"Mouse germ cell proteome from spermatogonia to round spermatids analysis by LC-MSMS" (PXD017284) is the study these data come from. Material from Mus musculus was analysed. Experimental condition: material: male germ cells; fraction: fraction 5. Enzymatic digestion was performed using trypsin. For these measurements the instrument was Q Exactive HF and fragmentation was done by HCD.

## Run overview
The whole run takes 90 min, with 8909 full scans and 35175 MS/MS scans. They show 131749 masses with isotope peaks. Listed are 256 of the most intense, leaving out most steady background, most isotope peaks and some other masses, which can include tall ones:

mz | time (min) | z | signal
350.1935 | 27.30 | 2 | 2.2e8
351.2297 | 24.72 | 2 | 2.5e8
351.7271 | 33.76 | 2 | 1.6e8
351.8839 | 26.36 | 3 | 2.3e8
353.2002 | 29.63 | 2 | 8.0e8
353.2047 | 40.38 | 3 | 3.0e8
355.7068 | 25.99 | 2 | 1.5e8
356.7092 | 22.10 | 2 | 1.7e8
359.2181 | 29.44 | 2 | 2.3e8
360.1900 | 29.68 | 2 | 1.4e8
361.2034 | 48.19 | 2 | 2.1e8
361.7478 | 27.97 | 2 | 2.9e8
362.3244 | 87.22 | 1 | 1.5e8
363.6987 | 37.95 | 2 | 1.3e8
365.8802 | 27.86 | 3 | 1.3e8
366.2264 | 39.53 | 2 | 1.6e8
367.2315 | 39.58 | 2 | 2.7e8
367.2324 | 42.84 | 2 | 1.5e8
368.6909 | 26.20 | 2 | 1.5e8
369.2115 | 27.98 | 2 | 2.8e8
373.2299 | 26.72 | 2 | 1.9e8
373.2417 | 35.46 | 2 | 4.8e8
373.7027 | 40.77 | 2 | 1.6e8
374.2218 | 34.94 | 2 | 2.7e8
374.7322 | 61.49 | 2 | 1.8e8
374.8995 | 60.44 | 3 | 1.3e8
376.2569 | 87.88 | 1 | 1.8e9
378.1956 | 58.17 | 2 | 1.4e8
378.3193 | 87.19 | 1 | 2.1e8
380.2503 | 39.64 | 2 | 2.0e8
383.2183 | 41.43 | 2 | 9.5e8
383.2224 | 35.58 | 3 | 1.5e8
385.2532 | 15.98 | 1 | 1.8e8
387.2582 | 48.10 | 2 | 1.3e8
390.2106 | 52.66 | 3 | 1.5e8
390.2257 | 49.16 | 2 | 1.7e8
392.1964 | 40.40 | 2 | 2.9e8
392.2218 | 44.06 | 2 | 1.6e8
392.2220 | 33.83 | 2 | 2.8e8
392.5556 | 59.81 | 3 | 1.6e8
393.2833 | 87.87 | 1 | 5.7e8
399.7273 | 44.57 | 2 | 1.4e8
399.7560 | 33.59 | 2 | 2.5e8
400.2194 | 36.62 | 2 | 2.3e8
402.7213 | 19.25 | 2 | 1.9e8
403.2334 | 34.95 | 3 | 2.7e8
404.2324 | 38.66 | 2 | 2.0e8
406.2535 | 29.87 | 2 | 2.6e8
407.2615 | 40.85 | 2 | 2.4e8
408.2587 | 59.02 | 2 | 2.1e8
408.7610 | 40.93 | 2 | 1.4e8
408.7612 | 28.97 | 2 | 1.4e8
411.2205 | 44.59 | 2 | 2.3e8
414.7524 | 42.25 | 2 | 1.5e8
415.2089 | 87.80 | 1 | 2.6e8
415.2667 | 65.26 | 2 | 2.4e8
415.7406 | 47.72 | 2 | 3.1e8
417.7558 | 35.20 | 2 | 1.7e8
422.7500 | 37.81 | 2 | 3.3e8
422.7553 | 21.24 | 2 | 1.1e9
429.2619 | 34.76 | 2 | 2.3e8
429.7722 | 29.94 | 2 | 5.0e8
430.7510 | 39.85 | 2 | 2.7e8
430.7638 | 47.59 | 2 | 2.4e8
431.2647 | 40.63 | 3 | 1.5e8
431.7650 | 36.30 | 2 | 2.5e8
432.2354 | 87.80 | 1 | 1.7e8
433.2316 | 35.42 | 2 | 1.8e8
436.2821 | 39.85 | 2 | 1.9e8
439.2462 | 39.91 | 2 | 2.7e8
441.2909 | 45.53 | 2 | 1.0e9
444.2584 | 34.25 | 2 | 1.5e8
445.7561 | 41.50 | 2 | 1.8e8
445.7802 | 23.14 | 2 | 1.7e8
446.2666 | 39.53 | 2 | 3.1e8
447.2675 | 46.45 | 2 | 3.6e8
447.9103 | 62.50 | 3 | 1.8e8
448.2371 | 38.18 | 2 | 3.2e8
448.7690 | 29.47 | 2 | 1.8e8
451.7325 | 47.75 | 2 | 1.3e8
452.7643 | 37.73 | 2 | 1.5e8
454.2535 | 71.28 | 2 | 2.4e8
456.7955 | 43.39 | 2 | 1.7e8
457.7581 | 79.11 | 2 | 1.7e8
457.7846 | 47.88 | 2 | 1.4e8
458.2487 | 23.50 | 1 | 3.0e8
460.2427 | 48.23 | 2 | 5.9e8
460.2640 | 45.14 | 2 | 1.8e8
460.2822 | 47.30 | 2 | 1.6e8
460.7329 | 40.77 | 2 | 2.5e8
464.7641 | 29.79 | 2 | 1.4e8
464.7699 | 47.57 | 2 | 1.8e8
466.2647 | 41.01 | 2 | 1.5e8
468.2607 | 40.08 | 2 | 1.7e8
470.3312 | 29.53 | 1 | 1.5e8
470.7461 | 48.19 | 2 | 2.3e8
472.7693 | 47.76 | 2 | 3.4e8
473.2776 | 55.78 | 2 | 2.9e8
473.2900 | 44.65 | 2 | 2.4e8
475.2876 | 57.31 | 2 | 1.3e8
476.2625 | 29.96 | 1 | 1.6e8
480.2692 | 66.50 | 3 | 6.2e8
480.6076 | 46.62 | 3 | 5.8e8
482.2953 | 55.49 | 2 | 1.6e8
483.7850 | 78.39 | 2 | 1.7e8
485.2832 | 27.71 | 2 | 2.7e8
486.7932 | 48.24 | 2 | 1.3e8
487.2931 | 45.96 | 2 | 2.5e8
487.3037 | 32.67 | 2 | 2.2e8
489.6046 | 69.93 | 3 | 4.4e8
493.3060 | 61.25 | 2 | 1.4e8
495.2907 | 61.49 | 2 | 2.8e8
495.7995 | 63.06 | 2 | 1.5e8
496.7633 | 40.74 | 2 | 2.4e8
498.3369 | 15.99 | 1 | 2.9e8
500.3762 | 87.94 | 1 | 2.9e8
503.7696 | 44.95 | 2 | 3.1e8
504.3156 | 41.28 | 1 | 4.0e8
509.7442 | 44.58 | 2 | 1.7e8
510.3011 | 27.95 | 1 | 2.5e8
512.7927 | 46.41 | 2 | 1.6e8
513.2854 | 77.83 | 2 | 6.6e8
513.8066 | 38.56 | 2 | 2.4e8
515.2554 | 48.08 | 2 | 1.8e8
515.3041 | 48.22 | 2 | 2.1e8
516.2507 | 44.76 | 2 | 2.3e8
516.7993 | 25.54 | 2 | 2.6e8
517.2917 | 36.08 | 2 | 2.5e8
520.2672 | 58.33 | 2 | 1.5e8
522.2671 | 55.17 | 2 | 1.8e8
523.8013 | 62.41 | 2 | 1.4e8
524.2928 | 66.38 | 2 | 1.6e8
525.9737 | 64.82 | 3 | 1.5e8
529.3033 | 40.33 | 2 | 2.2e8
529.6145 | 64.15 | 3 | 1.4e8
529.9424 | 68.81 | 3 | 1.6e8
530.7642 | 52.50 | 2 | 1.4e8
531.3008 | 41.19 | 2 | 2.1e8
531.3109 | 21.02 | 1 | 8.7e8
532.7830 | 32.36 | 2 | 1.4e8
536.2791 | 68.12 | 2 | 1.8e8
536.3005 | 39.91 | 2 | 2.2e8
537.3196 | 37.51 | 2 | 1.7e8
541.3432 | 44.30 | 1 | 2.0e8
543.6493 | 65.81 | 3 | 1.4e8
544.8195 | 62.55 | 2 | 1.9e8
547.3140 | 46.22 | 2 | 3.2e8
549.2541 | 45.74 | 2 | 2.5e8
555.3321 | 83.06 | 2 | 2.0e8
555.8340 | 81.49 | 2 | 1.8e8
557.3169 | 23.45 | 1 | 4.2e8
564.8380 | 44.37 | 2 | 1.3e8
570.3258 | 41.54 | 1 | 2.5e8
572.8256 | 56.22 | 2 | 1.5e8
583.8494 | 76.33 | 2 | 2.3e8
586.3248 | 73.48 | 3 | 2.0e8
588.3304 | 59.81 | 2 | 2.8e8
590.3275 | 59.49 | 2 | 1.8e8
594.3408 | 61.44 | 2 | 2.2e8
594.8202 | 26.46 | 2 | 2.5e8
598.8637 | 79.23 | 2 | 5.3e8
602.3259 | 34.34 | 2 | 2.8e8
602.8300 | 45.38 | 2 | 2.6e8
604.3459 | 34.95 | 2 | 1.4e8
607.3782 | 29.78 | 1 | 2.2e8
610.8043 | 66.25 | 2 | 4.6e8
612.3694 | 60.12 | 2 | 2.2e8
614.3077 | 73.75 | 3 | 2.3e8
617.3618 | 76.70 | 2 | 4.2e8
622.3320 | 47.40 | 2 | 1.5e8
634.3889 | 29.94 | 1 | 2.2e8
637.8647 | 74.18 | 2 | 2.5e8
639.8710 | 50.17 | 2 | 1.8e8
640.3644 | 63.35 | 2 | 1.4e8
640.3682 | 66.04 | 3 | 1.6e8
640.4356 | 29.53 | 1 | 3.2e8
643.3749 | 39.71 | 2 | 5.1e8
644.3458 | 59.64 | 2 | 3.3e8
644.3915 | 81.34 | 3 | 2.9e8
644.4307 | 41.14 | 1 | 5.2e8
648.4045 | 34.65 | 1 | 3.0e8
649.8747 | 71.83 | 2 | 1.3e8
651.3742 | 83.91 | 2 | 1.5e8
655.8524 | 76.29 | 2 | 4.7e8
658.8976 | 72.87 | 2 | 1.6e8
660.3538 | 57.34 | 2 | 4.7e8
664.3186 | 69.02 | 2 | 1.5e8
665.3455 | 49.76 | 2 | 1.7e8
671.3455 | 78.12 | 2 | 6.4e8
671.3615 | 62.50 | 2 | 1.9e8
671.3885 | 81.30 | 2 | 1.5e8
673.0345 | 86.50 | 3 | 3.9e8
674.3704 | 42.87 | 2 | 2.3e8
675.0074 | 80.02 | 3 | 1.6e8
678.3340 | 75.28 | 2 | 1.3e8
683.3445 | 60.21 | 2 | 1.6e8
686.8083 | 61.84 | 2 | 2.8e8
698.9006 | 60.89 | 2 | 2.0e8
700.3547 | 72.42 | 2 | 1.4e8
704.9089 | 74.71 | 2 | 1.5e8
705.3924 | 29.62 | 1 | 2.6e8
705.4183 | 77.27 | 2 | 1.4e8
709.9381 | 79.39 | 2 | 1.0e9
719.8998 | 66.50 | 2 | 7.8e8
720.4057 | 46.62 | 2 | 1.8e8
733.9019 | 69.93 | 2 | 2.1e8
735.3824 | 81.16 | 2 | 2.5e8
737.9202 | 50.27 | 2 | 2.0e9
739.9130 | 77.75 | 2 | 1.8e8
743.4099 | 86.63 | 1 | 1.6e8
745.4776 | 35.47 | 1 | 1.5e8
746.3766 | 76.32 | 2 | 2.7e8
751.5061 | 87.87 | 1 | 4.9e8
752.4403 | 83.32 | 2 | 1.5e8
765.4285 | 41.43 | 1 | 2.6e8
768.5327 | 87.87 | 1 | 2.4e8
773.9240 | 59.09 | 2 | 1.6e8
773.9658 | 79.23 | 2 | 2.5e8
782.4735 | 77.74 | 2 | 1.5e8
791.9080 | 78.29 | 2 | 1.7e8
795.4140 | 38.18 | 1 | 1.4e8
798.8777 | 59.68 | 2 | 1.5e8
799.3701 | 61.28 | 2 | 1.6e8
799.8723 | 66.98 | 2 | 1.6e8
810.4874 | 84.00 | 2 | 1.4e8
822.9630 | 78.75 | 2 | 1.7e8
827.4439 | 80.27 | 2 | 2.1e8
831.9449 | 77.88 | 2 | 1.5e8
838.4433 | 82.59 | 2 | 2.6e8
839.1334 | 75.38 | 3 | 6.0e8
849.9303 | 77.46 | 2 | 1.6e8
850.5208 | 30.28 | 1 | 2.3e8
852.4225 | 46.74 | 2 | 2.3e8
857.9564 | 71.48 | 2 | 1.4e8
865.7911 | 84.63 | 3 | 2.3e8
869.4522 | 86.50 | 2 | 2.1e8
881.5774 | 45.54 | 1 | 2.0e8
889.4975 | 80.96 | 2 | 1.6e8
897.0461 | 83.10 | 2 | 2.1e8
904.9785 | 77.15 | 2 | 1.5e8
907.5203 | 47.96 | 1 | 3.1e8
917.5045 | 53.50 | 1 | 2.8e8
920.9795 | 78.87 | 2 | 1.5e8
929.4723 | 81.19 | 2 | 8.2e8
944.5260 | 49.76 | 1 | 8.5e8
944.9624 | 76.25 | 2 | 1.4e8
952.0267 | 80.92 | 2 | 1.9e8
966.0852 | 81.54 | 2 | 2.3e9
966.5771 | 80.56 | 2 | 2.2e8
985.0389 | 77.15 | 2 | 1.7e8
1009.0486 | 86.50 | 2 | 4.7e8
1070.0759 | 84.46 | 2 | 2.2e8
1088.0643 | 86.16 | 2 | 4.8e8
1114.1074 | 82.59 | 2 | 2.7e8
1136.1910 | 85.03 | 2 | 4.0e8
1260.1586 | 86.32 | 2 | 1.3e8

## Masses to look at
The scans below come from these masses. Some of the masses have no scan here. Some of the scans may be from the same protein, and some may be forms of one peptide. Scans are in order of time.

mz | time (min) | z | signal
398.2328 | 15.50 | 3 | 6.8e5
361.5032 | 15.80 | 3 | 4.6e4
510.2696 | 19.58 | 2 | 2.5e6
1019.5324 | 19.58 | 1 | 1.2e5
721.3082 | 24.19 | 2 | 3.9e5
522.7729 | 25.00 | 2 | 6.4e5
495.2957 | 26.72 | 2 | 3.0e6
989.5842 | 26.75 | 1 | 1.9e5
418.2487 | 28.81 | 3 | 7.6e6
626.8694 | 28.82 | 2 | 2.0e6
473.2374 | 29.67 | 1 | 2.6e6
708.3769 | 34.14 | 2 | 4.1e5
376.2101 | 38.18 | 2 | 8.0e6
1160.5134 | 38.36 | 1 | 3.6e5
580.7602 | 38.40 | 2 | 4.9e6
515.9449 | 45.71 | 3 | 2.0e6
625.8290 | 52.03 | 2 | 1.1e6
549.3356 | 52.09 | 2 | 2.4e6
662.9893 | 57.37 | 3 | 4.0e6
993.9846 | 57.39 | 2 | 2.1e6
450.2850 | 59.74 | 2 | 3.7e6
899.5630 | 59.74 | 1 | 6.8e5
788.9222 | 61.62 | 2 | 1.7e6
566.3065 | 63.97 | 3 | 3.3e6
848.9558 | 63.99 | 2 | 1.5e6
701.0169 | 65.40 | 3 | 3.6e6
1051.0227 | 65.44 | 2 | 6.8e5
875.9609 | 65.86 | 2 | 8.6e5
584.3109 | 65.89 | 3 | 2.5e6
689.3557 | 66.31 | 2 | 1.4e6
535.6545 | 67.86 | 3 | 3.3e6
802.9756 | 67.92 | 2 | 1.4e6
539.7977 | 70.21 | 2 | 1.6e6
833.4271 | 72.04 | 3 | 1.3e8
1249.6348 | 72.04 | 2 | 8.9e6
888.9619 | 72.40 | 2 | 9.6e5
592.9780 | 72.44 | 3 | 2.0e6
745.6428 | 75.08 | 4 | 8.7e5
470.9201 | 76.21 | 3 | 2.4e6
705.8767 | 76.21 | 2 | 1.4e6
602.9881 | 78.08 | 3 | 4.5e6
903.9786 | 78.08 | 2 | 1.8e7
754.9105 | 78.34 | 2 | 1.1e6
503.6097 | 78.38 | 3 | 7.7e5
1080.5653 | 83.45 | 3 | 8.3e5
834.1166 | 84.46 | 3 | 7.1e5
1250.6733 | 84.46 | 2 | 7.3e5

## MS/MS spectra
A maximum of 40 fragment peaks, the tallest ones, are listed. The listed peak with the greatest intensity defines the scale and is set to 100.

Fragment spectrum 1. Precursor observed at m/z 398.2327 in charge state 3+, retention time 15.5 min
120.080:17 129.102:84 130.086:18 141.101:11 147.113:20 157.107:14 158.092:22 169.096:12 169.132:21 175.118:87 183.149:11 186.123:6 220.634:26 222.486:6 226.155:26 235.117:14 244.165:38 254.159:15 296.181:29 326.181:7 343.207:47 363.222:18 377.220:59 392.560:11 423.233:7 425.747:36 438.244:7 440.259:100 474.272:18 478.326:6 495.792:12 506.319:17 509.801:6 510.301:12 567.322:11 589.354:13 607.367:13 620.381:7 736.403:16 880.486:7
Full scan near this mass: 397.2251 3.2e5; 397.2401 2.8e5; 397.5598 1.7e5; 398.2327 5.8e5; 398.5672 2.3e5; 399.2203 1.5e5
Possible sequences:
* RRPLTEPPAR | 99%
Fragment ions: internal PA-CO at 141.101, b2^2+ at 157.107, y1-NH3 at 158.092, internal PA at 169.096, y1 at 175.118, y4^2+ at 220.634, internal RP at 254.159, b2-NH3 at 296.181, y3-NH3 at 326.181, y3 at 343.207, b6^2+ at 377.220, parent-NH3^3+ at 392.560, y4-NH3 at 423.233, b7^2+ at 425.747, y4 at 440.259, b8^2+ at 474.272, b4-NH3 at 506.319, b5-NH3 at 607.367, b6-NH3 at 736.403, y8 at 880.486

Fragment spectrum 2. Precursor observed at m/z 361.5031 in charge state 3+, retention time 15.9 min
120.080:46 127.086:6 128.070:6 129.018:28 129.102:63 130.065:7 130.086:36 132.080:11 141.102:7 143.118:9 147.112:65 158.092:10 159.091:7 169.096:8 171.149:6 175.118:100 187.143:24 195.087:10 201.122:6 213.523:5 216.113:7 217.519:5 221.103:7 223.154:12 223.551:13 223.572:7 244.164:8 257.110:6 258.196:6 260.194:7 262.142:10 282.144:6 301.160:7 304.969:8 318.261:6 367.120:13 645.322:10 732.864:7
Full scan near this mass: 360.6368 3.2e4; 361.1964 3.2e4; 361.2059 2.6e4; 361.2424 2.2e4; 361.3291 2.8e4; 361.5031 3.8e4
Possible sequences: unidentified

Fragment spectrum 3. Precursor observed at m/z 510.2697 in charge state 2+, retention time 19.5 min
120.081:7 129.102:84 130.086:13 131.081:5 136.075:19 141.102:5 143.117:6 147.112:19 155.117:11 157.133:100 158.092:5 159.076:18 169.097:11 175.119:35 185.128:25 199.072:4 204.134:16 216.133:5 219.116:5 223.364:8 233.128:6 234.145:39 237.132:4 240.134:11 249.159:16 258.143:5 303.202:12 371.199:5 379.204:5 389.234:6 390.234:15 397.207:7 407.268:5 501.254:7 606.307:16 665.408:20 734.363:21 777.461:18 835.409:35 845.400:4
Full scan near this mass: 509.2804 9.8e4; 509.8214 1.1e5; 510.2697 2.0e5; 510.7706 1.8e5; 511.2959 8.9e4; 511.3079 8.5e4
Possible sequences:
* AITGASESVGK | 99%
Fragment ions: y1-H2O at 129.102, y1-NH3 at 130.086, internal TG-CO at 131.081, y1 at 147.112, a2 at 157.133, internal TG at 159.076, b2 at 185.128, y2 at 204.134, y3 at 303.202, y4 at 390.234, y6 at 606.307, y8 at 734.363, y9 at 835.409

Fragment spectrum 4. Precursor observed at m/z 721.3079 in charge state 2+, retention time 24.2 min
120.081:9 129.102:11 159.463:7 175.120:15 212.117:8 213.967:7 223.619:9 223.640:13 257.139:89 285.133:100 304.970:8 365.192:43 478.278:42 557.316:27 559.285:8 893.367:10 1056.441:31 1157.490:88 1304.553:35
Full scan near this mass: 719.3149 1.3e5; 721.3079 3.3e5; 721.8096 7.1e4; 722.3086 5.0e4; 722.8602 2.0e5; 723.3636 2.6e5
Possible sequences:
* FHTTC[+57.0215]FEEGTGR | 80%
* none of these | 20%
Fragment ions: immonium F at 120.081, y1 at 175.120, a2 at 257.139, b2 at 285.133, y9 at 1056.441, y10 at 1157.490

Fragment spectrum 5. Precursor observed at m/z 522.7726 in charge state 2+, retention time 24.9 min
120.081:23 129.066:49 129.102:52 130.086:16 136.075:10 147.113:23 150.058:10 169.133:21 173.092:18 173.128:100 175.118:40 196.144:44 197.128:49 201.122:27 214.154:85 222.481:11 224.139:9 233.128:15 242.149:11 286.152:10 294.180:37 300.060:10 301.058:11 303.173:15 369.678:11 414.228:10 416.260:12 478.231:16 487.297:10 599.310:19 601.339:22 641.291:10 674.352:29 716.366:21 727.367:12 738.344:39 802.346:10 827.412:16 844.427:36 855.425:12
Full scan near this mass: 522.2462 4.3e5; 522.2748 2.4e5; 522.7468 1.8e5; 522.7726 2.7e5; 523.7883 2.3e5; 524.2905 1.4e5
Possible sequences:
* SIQDNALQR | 99%
Fragment ions: a2 at 173.128, y1 at 175.118, b2 at 201.122, y2-NH3 at 286.152, y2 at 303.173, y3 at 416.260, y4 at 487.297, y5 at 601.339, y6 at 716.366, y7 at 844.427

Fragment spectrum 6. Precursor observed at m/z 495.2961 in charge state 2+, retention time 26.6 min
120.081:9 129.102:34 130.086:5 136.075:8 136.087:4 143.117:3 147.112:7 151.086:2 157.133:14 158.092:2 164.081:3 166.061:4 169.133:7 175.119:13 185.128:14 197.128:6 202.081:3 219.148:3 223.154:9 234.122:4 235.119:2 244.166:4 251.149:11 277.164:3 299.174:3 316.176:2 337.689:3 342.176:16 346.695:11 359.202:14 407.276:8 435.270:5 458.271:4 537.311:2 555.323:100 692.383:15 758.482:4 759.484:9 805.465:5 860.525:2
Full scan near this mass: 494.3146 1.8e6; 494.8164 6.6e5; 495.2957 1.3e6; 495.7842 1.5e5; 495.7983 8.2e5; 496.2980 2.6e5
Possible sequences:
* ALLHPVPSR | 99%
Fragment ions: a2 at 157.133, y1-NH3 at 158.092, internal PV-CO at 169.133, y1 at 175.119, b2 at 185.128, internal PV at 197.128, internal LH-CO at 223.154, internal HP at 235.119, internal LH at 251.149, y6-H2O^2+ at 337.689, y3-NH3 at 342.176, y6^2+ at 346.695, y3 at 359.202, a4 at 407.276, b4 at 435.270, y4 at 458.271, y5-H2O at 537.311, y5 at 555.323, y6 at 692.383, y7 at 805.465

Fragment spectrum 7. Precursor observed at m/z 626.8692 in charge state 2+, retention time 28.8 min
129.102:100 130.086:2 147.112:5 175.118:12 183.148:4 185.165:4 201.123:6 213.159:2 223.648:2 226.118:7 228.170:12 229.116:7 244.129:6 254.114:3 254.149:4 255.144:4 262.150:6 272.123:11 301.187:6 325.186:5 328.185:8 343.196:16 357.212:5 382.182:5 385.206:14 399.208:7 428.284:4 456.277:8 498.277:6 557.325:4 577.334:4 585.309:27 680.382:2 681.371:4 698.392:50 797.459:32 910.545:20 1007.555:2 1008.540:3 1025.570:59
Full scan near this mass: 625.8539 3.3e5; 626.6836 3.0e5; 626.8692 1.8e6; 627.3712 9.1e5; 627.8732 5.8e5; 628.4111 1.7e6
Possible sequences:
* VKDLVLSVHSR | 99%
Fragment ions: y1 at 175.118, internal LV-CO at 185.165, internal LS at 201.123, internal LV at 213.159, b2 at 228.170, internal DL at 229.116, internal KD at 244.129, y2 at 262.150, b3-H2O at 325.186, internal DLV at 328.185, b3 at 343.196, internal KDL at 357.212, y3-NH3 at 382.182, y3 at 399.208, a4 at 428.284, b4 at 456.277, y4 at 498.277, y10^2+ at 577.334, y5 at 585.309, y6-H2O at 680.382, y6-NH3 at 681.371, y6 at 698.392, y7 at 797.459, y8 at 910.545, y9-H2O at 1007.555, y9-NH3 at 1008.540, y9 at 1025.570

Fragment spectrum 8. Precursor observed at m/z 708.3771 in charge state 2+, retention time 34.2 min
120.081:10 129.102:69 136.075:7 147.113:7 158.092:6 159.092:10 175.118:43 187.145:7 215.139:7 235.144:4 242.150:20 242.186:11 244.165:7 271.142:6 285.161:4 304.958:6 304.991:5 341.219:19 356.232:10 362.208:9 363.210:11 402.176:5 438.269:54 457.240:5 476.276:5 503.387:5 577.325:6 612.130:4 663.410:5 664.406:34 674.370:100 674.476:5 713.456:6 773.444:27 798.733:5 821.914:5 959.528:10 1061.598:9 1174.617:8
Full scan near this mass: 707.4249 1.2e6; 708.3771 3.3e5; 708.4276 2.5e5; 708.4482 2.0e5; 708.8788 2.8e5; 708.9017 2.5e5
Possible sequences:
* IQNTWVPPPHAR | 99%
Fragment ions: y1-NH3 at 158.092, immonium W at 159.092, y1 at 175.118, b2 at 242.150, internal NTW at 402.176, b4 at 457.240, y5 at 577.325, y6 at 674.370, y7 at 773.444, y8 at 959.528, y10 at 1174.617

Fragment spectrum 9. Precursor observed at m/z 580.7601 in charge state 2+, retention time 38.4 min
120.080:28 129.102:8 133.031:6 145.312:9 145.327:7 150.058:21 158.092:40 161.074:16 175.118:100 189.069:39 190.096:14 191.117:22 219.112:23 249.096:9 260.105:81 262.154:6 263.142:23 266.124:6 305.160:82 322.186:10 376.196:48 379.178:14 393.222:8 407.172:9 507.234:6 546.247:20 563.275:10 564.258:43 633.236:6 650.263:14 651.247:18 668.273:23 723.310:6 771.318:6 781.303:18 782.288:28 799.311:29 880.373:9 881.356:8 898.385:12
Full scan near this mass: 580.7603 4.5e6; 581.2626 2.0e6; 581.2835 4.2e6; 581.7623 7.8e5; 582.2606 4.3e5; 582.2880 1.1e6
Possible sequences:
* QHSNSNMVIM | 99%
Fragment ions: y1 at 150.058, b2-NH3 at 249.096, y2 at 263.142, b2 at 266.124, b6-H2O at 650.263, b6-NH3 at 651.247, b6 at 668.273, a7 at 771.318, b7-H2O at 781.303, b7-NH3 at 782.288, b7 at 799.311, b8-H2O at 880.373, b8-NH3 at 881.356, b8 at 898.385

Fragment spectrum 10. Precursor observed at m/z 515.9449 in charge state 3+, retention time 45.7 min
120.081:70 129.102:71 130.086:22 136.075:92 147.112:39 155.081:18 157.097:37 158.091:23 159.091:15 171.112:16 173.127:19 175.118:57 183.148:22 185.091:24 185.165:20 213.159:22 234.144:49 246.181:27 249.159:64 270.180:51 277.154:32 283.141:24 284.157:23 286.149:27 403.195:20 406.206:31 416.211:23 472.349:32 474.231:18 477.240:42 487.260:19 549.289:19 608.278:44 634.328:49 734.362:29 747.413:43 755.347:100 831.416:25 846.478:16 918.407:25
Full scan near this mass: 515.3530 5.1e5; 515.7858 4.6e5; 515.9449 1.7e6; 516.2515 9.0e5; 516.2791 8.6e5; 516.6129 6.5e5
Possible sequences:
* KLPTFGAPGQSLDSK | 90%
Fragment ions: immonium F at 120.081, y1-H2O at 129.102, y1-NH3 at 130.086, y1 at 147.112, y2 at 234.144, y8^2+ at 416.211, y5 at 549.289, y7 at 734.362, y8 at 831.416

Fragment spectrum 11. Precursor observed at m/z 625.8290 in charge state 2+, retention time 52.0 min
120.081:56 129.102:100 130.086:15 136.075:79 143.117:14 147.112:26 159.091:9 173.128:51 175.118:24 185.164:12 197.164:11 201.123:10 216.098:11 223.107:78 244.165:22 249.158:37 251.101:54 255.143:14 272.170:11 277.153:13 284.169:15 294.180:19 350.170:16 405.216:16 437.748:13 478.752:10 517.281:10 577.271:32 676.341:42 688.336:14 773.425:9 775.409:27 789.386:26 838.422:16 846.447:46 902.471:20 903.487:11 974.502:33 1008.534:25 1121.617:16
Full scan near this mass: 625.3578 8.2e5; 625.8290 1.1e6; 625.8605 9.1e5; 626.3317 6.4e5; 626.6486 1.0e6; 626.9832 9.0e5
Possible sequences:
* YLQAVVSSMPR | 99%
Fragment ions: immonium Y at 136.075, y1 at 175.118, a2 at 249.158, y2-NH3 at 255.143, y2 at 272.170, b2 at 277.153, y9-H2O^2+ at 478.752, y5 at 577.271, y6 at 676.341, y7 at 775.409, y8 at 846.447, y9 at 974.502
Probable co-eluting peptide: SYVITGSWNPK/2 at m/z 626.32, with y1 at 147.112, y2 at 244.165, b2 at 251.101, b3 at 350.170, y6 at 688.336, y7 at 789.386, y8 at 902.471

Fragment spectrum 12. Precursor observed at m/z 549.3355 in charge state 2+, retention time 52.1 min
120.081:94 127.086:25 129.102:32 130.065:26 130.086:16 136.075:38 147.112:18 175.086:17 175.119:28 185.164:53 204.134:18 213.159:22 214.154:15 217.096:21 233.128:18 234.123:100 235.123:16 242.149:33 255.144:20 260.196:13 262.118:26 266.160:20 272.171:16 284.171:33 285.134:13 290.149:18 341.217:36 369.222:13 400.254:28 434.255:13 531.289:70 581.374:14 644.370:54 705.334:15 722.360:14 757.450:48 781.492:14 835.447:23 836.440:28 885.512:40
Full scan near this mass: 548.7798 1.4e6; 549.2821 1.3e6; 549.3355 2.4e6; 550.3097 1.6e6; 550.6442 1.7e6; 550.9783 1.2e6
Possible sequences:
* VIQLLGTTPR | 99%
Fragment ions: y1 at 175.119, a2 at 185.164, b2 at 213.159, y2-NH3 at 255.144, y2 at 272.171, b3 at 341.217, y8-H2O^2+ at 434.255, y5 at 531.289, y6 at 644.370, y7 at 757.450, y8 at 885.512

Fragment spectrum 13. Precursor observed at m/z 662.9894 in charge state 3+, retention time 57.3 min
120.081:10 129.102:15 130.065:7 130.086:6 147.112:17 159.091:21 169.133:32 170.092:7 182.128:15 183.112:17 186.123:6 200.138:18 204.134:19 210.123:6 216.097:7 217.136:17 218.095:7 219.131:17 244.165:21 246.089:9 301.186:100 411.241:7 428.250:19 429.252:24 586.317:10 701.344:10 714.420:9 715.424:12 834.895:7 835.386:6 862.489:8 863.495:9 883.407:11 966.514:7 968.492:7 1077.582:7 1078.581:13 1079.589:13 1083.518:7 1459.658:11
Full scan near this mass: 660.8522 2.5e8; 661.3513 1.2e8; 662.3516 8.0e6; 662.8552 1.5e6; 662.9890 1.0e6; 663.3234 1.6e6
Possible sequences:
* QVMNRPSSISWDGLDPGK | 90%
Fragment ions: y1-H2O at 129.102, y1-NH3 at 130.086, y1 at 147.112, immonium W at 159.091, y2-H2O at 186.123, a2 at 200.138, y2 at 204.134, b2-H2O at 210.123, internal MN-CO at 218.095, internal MN at 246.089, y3 at 301.186, y6 at 586.317, y7 at 701.344, b15-H2O^2+ at 834.895, b15-NH3^2+ at 835.386, b8-NH3 at 883.407, b10-NH3 at 1083.518

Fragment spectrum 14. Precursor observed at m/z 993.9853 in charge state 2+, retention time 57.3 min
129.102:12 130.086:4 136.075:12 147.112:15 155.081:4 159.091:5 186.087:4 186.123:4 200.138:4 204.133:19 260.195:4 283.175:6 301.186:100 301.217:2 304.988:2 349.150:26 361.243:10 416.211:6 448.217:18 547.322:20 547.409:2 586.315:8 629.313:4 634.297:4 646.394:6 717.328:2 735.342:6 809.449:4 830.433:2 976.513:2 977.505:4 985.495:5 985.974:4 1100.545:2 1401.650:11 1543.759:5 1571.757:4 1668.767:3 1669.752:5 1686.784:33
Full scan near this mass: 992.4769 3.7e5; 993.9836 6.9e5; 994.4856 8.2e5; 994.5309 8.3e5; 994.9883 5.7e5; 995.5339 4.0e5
Same neutral mass as scan 13, in a different charge state and at about the same time. Shared peaks include that scan's y1, y2, y3 and y6.
Possible sequences:
* QVMNRPSSISWDGLDPGK | 90%
Fragment ions: y1-H2O at 129.102, y1-NH3 at 130.086, y1 at 147.112, internal PG at 155.081, immonium W at 159.091, y2-H2O at 186.123, a2 at 200.138, y2 at 204.133, y3-H2O at 283.175, y3 at 301.186, y4 at 416.211, y6 at 586.315, b5 at 629.313, b10 at 1100.545, b12 at 1401.650, a14 at 1543.759, b14 at 1571.757, b15-H2O at 1668.767, b15-NH3 at 1669.752, b15 at 1686.784

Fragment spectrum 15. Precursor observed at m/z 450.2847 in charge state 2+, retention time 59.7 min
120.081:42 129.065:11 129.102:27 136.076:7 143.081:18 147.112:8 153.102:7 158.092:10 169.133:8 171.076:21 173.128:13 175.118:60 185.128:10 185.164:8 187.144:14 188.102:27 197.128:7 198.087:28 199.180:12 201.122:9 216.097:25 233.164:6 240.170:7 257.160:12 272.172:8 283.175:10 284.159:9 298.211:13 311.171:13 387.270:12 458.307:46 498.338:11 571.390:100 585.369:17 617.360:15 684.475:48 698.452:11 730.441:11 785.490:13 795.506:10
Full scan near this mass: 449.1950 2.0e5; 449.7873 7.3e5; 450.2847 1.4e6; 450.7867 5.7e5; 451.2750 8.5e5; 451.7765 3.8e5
Possible sequences:
* NTILALVR | 99%
Fragment ions: y1-NH3 at 158.092, y1 at 175.118, internal LA at 185.128, a2 at 188.102, b2-H2O at 198.087, b2 at 216.097, y2-NH3 at 257.160, internal ILA at 298.211, b3-H2O at 311.171, y3 at 387.270, y4 at 458.307, y5 at 571.390, y6 at 684.475

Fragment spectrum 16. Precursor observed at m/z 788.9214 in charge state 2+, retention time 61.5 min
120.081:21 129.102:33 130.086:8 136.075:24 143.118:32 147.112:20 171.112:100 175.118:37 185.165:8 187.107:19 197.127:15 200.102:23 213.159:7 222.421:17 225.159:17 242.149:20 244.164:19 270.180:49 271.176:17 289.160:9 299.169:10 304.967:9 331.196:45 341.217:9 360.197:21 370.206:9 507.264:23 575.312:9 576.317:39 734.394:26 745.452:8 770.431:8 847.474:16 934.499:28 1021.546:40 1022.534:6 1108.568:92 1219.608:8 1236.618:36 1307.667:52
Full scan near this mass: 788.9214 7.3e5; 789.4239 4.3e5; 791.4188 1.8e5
Possible sequences:
* VAVAQSSSLNLFANR | 99%
Fragment ions: immonium F at 120.081, a2 at 143.118, b2 at 171.112, y1 at 175.118, internal AQ at 200.102, internal AVA at 242.149, b3 at 270.180, y2 at 289.160, internal VAQ at 299.169, b4 at 341.217, y3 at 360.197, internal AVAQ at 370.206, y4 at 507.264, y6 at 734.394, y7 at 847.474, y8 at 934.499, y9 at 1021.546, y10 at 1108.568, y11-NH3 at 1219.608, y11 at 1236.618, y12 at 1307.667

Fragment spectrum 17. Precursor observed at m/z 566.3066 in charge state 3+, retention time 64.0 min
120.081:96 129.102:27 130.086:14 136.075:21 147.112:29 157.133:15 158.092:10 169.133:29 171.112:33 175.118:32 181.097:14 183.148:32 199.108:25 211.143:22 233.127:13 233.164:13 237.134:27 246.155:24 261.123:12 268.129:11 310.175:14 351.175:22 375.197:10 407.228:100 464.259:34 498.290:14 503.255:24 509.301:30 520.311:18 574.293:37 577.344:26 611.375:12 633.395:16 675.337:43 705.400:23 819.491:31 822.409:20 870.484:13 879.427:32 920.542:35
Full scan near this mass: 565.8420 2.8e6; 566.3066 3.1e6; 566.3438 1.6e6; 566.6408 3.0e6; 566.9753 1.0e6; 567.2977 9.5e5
Possible sequences:
* VHNLLQLGFTAQEAR | 99%
Fragment ions: immonium F at 120.081, y1-NH3 at 158.092, internal LG at 171.112, y1 at 175.118, b2 at 237.134, y2 at 246.155, b3 at 351.175, y3 at 375.197, b4 at 464.259, y4 at 503.255, y5 at 574.293, b5 at 577.344, y6 at 675.337, b6 at 705.400, y7 at 822.409, y8 at 879.427
Probable co-eluting peptide: LPTSVLLPYK/2 at m/z 565.84, with y1 at 147.112, b2 at 211.143, y2 at 310.175, y3 at 407.228, b5 at 498.290, y4 at 520.311, b6 at 611.375, y5 at 633.395, y7 at 819.491, y8 at 920.542

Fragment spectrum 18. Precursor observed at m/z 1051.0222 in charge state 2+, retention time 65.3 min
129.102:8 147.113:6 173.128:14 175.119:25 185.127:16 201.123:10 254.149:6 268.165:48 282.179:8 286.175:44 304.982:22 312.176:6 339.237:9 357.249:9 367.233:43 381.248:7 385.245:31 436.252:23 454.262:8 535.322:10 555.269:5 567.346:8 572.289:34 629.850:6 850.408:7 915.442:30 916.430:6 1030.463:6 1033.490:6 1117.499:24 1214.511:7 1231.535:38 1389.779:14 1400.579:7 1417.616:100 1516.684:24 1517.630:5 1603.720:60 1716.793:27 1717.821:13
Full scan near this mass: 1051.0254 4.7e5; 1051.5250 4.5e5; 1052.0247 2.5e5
Possible sequences:
* LATVISVWNSDTQNPYHR | 99%
Fragment ions: internal TV-CO at 173.128, y1 at 175.119, b2 at 185.127, internal TV at 201.123, b3-H2O at 268.165, b3 at 286.175, y2 at 312.176, a4 at 357.249, b4-H2O at 367.233, b4 at 385.245, y4-NH3 at 555.269, b6-H2O at 567.346, y4 at 572.289, y7 at 915.442, y8 at 1030.463, y9 at 1117.499, y10-NH3 at 1214.511, y10 at 1231.535, y11-NH3 at 1400.579, y11 at 1417.616, y12 at 1516.684, y13 at 1603.720, y14 at 1716.793

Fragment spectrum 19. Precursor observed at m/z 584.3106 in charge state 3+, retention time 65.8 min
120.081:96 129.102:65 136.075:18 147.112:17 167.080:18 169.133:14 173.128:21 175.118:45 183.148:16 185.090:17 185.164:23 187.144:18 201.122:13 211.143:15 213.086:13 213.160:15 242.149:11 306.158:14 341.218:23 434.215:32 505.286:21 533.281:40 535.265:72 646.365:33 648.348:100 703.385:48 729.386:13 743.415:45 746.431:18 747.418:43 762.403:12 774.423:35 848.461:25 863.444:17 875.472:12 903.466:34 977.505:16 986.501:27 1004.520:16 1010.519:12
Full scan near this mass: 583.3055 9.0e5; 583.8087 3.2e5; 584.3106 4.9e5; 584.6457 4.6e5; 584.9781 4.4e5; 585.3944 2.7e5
Possible sequences:
* RYNVLGAETVLTQMR | 99%
Fragment ions: immonium Y at 136.075, internal TV-CO at 173.128, y1 at 175.118, internal VL-CO at 185.164, internal TV at 201.122, internal VL at 213.160, internal LGA at 242.149, y2 at 306.158, internal VLGA at 341.218, b3 at 434.215, a4 at 505.286, b4 at 533.281, y4 at 535.265, b5 at 646.365, y5 at 648.348, b6 at 703.385, a7 at 746.431, y6 at 747.418, b7 at 774.423, y7 at 848.461, a8 at 875.472, b8 at 903.466, y8 at 977.505, b9-H2O at 986.501, b9 at 1004.520

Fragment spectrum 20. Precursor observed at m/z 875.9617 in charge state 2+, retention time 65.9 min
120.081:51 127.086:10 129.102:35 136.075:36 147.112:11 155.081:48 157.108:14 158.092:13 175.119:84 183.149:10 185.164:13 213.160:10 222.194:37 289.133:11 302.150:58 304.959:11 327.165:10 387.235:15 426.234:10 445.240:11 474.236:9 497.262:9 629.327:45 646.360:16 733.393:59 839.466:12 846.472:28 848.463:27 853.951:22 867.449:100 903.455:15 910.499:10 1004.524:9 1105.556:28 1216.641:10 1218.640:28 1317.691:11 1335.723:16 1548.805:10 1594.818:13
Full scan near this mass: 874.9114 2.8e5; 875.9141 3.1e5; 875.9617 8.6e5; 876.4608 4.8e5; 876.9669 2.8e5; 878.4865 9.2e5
Same neutral mass as scan 19, in a different charge state and at about the same time. Recurring here: that scan's b5, b8, b9, y1 and y7.
Possible sequences:
* RYNVLGAETVLTQMR | 99%
Fragment ions: immonium Y at 136.075, y1-H2O at 157.108, y1-NH3 at 158.092, y1 at 175.119, internal VL-CO at 185.164, internal VL at 213.160, y2-NH3 at 289.133, internal LTQM at 474.236, b5-NH3 at 629.327, b5 at 646.360, y7 at 848.463, parent-NH3^2+ at 867.449, b8 at 903.455, b9 at 1004.524, y10 at 1105.556, b11 at 1216.641, y11 at 1218.640, b12 at 1317.691, y14 at 1594.818

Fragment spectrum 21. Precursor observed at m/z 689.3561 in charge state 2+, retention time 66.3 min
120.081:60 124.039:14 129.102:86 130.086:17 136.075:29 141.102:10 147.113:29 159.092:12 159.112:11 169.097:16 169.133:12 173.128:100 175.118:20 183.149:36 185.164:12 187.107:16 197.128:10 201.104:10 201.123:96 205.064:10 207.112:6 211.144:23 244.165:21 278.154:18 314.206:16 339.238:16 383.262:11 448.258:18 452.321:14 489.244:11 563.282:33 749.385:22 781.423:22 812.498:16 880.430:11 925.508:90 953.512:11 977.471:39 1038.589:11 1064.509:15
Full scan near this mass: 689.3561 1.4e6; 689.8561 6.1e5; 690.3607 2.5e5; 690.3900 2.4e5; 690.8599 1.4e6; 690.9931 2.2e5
Possible sequences: no confident match

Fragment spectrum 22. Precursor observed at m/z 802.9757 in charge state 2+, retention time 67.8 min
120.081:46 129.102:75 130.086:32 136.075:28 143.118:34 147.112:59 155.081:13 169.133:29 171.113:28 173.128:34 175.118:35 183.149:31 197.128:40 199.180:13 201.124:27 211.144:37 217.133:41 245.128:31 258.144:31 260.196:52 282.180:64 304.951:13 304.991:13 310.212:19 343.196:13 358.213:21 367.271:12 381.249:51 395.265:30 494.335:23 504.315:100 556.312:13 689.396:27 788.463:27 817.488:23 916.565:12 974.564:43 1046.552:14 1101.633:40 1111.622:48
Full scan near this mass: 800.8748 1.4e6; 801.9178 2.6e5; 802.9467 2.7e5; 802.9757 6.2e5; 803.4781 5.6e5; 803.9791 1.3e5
Possible sequences:
* VPLALHSVVGQPFLK | 99%
Fragment ions: immonium F at 120.081, y1-H2O at 129.102, y1-NH3 at 130.086, y1 at 147.112, a2 at 169.133, internal PL-CO at 183.149, b2 at 197.128, internal PL at 211.144, internal PF-CO at 217.133, internal PF at 245.128, y2 at 260.196, internal PLA at 282.180, b3 at 310.212, internal SVVG at 343.196, internal PFL at 358.213, b4 at 381.249, internal PLAL at 395.265, b5 at 494.335, y4 at 504.315, y10^2+ at 556.312, y6 at 689.396, y7 at 788.463, b8 at 817.488, b9 at 916.565, y9 at 974.564, b11 at 1101.633, y10 at 1111.622

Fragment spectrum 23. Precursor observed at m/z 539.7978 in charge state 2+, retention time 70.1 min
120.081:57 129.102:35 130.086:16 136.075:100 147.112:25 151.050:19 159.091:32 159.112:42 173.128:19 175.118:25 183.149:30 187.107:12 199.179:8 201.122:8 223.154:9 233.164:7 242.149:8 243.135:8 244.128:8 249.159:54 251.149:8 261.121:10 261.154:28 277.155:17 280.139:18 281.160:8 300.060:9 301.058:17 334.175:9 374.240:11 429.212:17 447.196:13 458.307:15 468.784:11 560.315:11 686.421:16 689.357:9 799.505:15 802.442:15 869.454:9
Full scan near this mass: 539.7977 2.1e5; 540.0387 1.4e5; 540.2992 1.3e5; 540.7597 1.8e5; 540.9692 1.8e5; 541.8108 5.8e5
Possible sequences:
* LYLEWINK | 99%
Fragment ions: y1-H2O at 129.102, y1-NH3 at 130.086, immonium Y at 136.075, y1 at 147.112, immonium W at 159.091, internal LE at 243.135, y2-NH3 at 244.128, a2 at 249.159, y2 at 261.154, b2 at 277.155, y3 at 374.240, internal LEW at 429.212, y4 at 560.315, y5 at 689.357, y6 at 802.442

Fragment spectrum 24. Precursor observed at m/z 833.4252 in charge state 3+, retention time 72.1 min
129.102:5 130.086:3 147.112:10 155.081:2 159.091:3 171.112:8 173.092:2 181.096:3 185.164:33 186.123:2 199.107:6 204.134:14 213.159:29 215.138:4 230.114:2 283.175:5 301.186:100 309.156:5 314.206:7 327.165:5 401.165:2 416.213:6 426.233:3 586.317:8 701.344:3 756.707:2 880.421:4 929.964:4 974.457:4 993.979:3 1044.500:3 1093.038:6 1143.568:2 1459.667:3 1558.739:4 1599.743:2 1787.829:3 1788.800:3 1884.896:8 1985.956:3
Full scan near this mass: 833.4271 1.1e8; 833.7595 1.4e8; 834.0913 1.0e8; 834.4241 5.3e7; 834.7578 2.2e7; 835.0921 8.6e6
Relative to scan 14, the neutral mass is about 511.30 Da heavier. Recurring here: that scan's y1, y2, y3, y4 and y6.
Possible sequences:
* VLTPTQVMNRPSSISWDGLDPGK | 99%
Fragment ions: y1-H2O at 129.102, y1-NH3 at 130.086, y1 at 147.112, internal PG at 155.081, immonium W at 159.091, internal GL at 171.112, internal TP-H2O at 181.096, a2 at 185.164, y2-H2O at 186.123, internal TP at 199.107, y2 at 204.134, b2 at 213.159, internal LT at 215.138, internal TQ at 230.114, y3-H2O at 283.175, y3 at 301.186, internal PTQ-H2O at 309.156, b3 at 314.206, internal PTQ at 327.165, internal DGLD at 401.165, y4 at 416.213, internal PTQV at 426.233, y6 at 586.317, y7 at 701.344, y16^2+ at 880.421, y17^2+ at 929.964, y9 at 974.457, y18^2+ at 993.979, y19^2+ at 1044.500, y20^2+ at 1093.038, y21^2+ at 1143.568

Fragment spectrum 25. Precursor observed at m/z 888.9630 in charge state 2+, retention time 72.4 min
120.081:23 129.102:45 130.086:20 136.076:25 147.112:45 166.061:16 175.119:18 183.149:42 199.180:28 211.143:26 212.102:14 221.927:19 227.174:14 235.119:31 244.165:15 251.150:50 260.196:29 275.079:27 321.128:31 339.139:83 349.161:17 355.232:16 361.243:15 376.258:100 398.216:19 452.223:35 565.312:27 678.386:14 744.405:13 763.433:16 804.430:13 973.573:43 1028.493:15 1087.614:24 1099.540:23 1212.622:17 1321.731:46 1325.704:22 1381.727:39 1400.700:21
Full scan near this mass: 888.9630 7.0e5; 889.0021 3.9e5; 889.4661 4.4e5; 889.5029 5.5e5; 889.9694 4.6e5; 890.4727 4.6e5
Possible sequences:
* SNHLLLATGSNDFFLK | 90%
Fragment ions: immonium F at 120.081, y1-H2O at 129.102, y1-NH3 at 130.086, y1 at 147.112, y2 at 260.196, b3-H2O at 321.128, b3 at 339.139, b4 at 452.223, b5 at 565.312, b6 at 678.386, y9 at 1028.493, y10 at 1099.540, y11 at 1212.622, y12 at 1325.704

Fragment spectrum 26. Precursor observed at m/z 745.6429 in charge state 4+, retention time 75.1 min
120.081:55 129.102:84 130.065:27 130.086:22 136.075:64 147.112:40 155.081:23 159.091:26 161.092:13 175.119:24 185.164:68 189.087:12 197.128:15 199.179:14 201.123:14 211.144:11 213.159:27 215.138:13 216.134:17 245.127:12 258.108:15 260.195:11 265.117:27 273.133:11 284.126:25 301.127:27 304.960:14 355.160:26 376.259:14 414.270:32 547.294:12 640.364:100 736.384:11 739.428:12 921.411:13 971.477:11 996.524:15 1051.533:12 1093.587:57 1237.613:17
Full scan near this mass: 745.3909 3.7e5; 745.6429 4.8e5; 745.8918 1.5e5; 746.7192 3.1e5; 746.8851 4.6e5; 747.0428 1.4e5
Possible sequences:
* LVYHDLFRDPLNWSKPGEAVPEGPLK selected as M+2 | 90%
Fragment ions: immonium F at 120.081, y1-H2O at 129.102, y1-NH3 at 130.086, immonium Y at 136.075, y1 at 147.112, internal PG at 155.081, immonium W at 159.091, a2 at 185.164, internal VP at 197.128, internal PL at 211.144, b2 at 213.159, internal SK at 216.134, internal GEA at 258.108, y2 at 260.195, internal YH-CO at 273.133, internal YH at 301.127, internal PGEA at 355.160, y4 at 414.270, y11^2+ at 547.294, y6 at 640.364, y7 at 739.428, y10 at 996.524, y11 at 1093.587

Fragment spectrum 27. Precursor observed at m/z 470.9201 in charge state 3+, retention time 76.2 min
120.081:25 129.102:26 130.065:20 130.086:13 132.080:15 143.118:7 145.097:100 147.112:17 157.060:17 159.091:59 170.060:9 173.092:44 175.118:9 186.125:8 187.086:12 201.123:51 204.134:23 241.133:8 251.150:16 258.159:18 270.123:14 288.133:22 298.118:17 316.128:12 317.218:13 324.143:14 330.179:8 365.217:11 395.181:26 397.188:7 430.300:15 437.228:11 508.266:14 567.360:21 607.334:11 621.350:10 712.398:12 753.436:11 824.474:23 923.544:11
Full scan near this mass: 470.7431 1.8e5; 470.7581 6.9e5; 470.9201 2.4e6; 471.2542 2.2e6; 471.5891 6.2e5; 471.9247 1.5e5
Possible sequences:
* TAEWVAWHLLGK | 99%
Fragment ions: y1-H2O at 129.102, y1-NH3 at 130.086, a2 at 145.097, y1 at 147.112, immonium W at 159.091, b2 at 173.092, y2-H2O at 186.125, y2 at 204.134, internal HL at 251.150, internal EW-CO at 288.133, internal EW-H2O at 298.118, internal EW at 316.128, y3 at 317.218, internal WH at 324.143, internal AWH at 395.181, y4 at 430.300, internal WHL at 437.228, internal AWHL at 508.266, y5 at 567.360, y6 at 753.436, y7 at 824.474, y8 at 923.544

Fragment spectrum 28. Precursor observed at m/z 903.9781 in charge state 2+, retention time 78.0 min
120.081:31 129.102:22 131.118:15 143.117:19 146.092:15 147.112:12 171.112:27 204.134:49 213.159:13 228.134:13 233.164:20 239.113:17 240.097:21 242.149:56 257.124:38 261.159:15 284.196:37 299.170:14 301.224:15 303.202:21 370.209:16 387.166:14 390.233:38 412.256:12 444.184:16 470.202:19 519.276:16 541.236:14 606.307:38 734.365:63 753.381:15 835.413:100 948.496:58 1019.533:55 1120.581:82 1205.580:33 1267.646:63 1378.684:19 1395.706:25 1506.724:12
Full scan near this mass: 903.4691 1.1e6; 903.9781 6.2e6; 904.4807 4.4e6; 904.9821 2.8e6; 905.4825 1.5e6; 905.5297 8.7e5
Relative to scan 3, this peptide measures about 787.42 Da heavier. The peaks in common include that scan's y1, y2, y3, y4, y6, y8 and y9.
Possible sequences:
* GLIQQFTAITGASESVGK | 99%
Fragment ions: immonium F at 120.081, y1-H2O at 129.102, a2 at 143.117, y1 at 147.112, b2 at 171.112, y2 at 204.134, internal IQ at 242.149, internal QQ at 257.124, b3 at 284.196, y3 at 303.202, internal IQQ at 370.209, y4 at 390.233, b4 at 412.256, y5 at 519.276, y6 at 606.307, y8 at 734.365, y15-H2O^2+ at 753.381, y9 at 835.413, y10 at 948.496, y11 at 1019.533, y12 at 1120.581, y13 at 1267.646, y14-NH3 at 1378.684, y14 at 1395.706

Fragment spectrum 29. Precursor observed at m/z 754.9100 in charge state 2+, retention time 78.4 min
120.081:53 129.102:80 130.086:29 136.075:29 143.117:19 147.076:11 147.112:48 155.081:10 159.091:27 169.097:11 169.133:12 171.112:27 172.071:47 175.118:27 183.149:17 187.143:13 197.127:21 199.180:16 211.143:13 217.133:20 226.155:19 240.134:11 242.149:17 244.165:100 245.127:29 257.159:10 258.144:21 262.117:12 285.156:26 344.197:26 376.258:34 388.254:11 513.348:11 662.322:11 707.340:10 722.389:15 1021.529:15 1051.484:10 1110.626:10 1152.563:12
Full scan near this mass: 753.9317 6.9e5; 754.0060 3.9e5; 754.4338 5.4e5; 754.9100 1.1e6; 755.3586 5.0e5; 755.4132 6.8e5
Possible sequences:
* KSVMLYVAEMIPK | 90%
Fragment ions: y1-H2O at 129.102, y1-NH3 at 130.086, immonium Y at 136.075, y1 at 147.112, y2-H2O at 226.155, y2 at 244.165, internal VML at 344.197, b6 at 722.389, b9 at 1021.529

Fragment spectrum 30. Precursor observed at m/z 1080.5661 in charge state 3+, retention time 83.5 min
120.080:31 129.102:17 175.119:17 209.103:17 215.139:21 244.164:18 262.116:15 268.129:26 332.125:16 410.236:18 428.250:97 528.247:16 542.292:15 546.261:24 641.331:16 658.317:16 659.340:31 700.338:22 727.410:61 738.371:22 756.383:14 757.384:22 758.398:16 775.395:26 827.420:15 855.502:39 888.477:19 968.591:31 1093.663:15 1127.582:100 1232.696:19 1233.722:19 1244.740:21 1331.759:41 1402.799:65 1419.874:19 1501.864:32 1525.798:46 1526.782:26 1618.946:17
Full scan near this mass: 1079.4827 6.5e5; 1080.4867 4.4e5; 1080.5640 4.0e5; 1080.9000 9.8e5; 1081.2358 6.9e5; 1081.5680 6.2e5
Possible sequences:
* DVGFGSLVLPSGSVAGSLAPSTLPAGNVFNPPSK | 60%
* none of these | 40%
Fragment ions: immonium F at 120.080, y1-H2O at 129.102, internal GFG at 262.116, y4-H2O at 410.236, y4 at 428.250, y5 at 542.292, b7-H2O at 658.317, b8-H2O at 757.384, b8 at 775.395, b9 at 888.477, y11 at 1127.582, y15 at 1525.798
Probable co-eluting peptide: TLMEALVASYLIKPEVQVR/2 at m/z 1080.61, with y1 at 175.119, b2 at 215.139, b5 at 546.261, b6 at 659.340, y6 at 727.410, y7 at 855.502, y8 at 968.591, y10 at 1244.740, y11 at 1331.759, y12 at 1402.799, y13 at 1501.864

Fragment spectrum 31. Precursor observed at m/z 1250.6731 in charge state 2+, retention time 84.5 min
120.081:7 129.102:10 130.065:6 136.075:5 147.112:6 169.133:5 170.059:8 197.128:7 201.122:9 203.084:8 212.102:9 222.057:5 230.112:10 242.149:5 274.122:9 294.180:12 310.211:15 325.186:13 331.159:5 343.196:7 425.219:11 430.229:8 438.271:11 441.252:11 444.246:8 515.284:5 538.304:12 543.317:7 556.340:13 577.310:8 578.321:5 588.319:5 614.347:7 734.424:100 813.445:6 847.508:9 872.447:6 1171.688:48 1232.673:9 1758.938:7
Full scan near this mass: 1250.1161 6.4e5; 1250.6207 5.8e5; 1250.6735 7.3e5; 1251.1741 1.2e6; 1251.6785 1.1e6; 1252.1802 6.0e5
Possible sequences:
* VTTQLAQADSSQVPNLIPVLMFK | 99%
Fragment ions: immonium F at 120.081, y1-H2O at 129.102, y1 at 147.112, internal VP-CO at 169.133, internal VP at 197.128, b2 at 201.122, internal PN at 212.102, internal TQ at 230.112, internal QL at 242.149, y2 at 294.180, internal IPV at 310.211, internal QVP at 325.186, internal TTQ at 331.159, internal TQL at 343.196, y3 at 425.219, b4 at 430.229, internal PNLI at 438.271, internal PVLM at 441.252, internal TTQL at 444.246, y4 at 538.304, b5 at 543.317, internal PVLMF at 588.319, b6 at 614.347, y6 at 734.424, b8 at 813.445, y7 at 847.508, y10 at 1171.688, y16 at 1758.938

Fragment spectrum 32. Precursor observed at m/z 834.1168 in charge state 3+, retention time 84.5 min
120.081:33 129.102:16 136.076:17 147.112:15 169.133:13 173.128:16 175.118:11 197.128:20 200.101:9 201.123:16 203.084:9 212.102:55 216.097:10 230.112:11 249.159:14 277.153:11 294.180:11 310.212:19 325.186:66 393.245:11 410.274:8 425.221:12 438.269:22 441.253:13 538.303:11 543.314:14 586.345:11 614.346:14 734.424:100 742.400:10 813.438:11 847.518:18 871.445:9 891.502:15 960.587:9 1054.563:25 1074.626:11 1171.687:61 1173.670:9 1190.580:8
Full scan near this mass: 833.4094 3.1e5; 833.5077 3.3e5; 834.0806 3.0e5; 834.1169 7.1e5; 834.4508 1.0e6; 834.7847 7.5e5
Same neutral mass as scan 31, in a different charge state and at about the same time. Shared peaks include scan 31's b8, y1, y2, y3, y4, y6, y7 and y10.
Possible sequences:
* VTTQLAQADSSQVPNLIPVLMFK | 99%
Fragment ions: immonium F at 120.081, y1-H2O at 129.102, y1 at 147.112, internal VP-CO at 169.133, a2 at 173.128, internal VP at 197.128, internal AQ at 200.101, b2 at 201.123, internal PN at 212.102, internal SQ at 216.097, internal TQ at 230.112, y2-NH3 at 277.153, y2 at 294.180, internal IPV at 310.212, internal QVP at 325.186, y3 at 425.221, internal PNLI at 438.269, internal PVLM at 441.253, y4 at 538.303, b5 at 543.314, y10^2+ at 586.345, b6 at 614.346, y6 at 734.424, b7 at 742.400, b8 at 813.438, y7 at 847.518, y16-NH3^2+ at 871.445, y8 at 960.587, y9 at 1074.626, y10 at 1171.687

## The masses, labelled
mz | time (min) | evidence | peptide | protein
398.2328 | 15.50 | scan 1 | RRPLTEPPAR | Ubxn7
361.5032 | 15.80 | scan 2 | unknown | -
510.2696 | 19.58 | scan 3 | AITGASESVGK | Ubxn7
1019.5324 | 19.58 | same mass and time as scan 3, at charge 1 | AITGASESVGK | Ubxn7
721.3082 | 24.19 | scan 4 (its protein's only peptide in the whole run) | FHTTC[+57.0215]FEEGTGR (uncertain) | Cacna1a, if the peptide is right (rests on one peptide)
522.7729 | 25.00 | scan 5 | SIQDNALQR | Sbf1
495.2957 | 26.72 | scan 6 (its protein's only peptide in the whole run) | ALLHPVPSR | Elp5 (rests on one peptide)
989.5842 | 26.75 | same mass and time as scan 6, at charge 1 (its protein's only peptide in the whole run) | ALLHPVPSR | Elp5 (rests on one peptide)
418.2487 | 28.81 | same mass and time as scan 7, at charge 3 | VKDLVLSVHSR | Sart3
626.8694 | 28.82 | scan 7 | VKDLVLSVHSR | Sart3
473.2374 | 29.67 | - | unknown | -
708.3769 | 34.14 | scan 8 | IQNTWVPPPHAR | Scaf8
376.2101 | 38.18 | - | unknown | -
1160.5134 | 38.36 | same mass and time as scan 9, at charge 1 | QHSNSNMVIM | Rab2a
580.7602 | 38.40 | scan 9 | QHSNSNMVIM | Rab2a
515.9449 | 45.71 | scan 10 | KLPTFGAPGQSLDSK | Trim25
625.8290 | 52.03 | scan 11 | YLQAVVSSMPR | Sbf1
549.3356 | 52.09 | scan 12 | VIQLLGTTPR | Focad
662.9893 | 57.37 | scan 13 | QVMNRPSSISWDGLDPGK | Pebp1
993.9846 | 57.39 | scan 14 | QVMNRPSSISWDGLDPGK | Pebp1
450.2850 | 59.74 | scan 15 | NTILALVR | Txndc16
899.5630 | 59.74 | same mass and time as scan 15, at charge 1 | NTILALVR | Txndc16
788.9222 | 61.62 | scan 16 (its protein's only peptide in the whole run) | VAVAQSSSLNLFANR | Dop1a (rests on one peptide)
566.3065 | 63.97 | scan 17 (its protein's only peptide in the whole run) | VHNLLQLGFTAQEAR | Nub1 (rests on one peptide)
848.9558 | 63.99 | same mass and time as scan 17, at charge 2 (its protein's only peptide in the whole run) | VHNLLQLGFTAQEAR | Nub1 (rests on one peptide)
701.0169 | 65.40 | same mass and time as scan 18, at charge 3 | LATVISVWNSDTQNPYHR | Gemin4
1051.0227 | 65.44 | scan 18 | LATVISVWNSDTQNPYHR | Gemin4
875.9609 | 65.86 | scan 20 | RYNVLGAETVLTQMR | Hnrnpul2
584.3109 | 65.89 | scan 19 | RYNVLGAETVLTQMR | Hnrnpul2
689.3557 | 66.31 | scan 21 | unknown | -
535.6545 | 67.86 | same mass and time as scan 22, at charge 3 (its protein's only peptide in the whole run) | VPLALHSVVGQPFLK | Cdk12 (rests on one peptide)
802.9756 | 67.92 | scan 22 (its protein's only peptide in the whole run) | VPLALHSVVGQPFLK | Cdk12 (rests on one peptide)
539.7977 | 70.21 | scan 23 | LYLEWINK | Apaf1
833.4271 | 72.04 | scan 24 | VLTPTQVMNRPSSISWDGLDPGK | Pebp1
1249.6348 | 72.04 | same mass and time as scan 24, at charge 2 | VLTPTQVMNRPSSISWDGLDPGK | Pebp1
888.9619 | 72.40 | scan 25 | SNHLLLATGSNDFFLK | Apaf1
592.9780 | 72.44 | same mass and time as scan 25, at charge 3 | SNHLLLATGSNDFFLK | Apaf1
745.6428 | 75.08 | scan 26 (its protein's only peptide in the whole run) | LVYHDLFRDPLNWSKPGEAVPEGPLK selected as M+2 | Elp5 (rests on one peptide)
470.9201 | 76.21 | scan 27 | TAEWVAWHLLGK | Txndc16
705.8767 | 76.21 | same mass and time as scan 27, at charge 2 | TAEWVAWHLLGK | Txndc16
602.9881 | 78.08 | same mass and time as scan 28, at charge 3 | GLIQQFTAITGASESVGK | Ubxn7
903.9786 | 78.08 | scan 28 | GLIQQFTAITGASESVGK | Ubxn7
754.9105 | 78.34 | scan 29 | KSVMLYVAEMIPK | Srp19
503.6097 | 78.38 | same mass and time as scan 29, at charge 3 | KSVMLYVAEMIPK | Srp19
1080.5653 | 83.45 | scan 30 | DVGFGSLVLPSGSVAGSLAPSTLPAGNVFNPPSK (uncertain) | Scaf8, if the peptide is right
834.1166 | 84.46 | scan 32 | VTTQLAQADSSQVPNLIPVLMFK | Focad
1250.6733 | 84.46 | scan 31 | VTTQLAQADSSQVPNLIPVLMFK | Focad

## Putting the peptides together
- Scans 1, 3 and 28: 3 peptides of UBX domain-containing protein 7 (Ubxn7, Q6P5G6). These scans cover residues 15-32 and 341-350 of its 467 residues.
- Scans 5 and 11: 2 peptides of Myotubularin-related protein 5 (Sbf1, Q6ZPE2). These scans cover residues 1174-1182 and 1244-1254 of its 1867 residues.
- Scans 6 and 26: 2 peptides of Elongator complex protein 5 (Elp5, Q99L85). These scans cover residues 64-89 and 266-274 of its 300 residues.
- Scans 12, 31 and 32: 2 peptides of Focadhesin (Focad, A2AKG8). These scans cover residues 474-496 and 529-538 of its 1798 residues.
- Scans 13, 14 and 24: 2 peptides of Phosphatidylethanolamine-binding protein 1 (Pebp1, P70296). These scans cover residues 40-62 of its 187 residues.
- Scans 15 and 27: 2 peptides of Thioredoxin domain-containing protein 16 (Txndc16, Q7TN22). These scans cover residues 290-301 and 648-655 of its 820 residues.
- Scans 23 and 25: 2 peptides of Apoptotic protease-activating factor 1 (Apaf1, O88879). These scans cover residues 593-600 and 711-726 of its 1249 residues.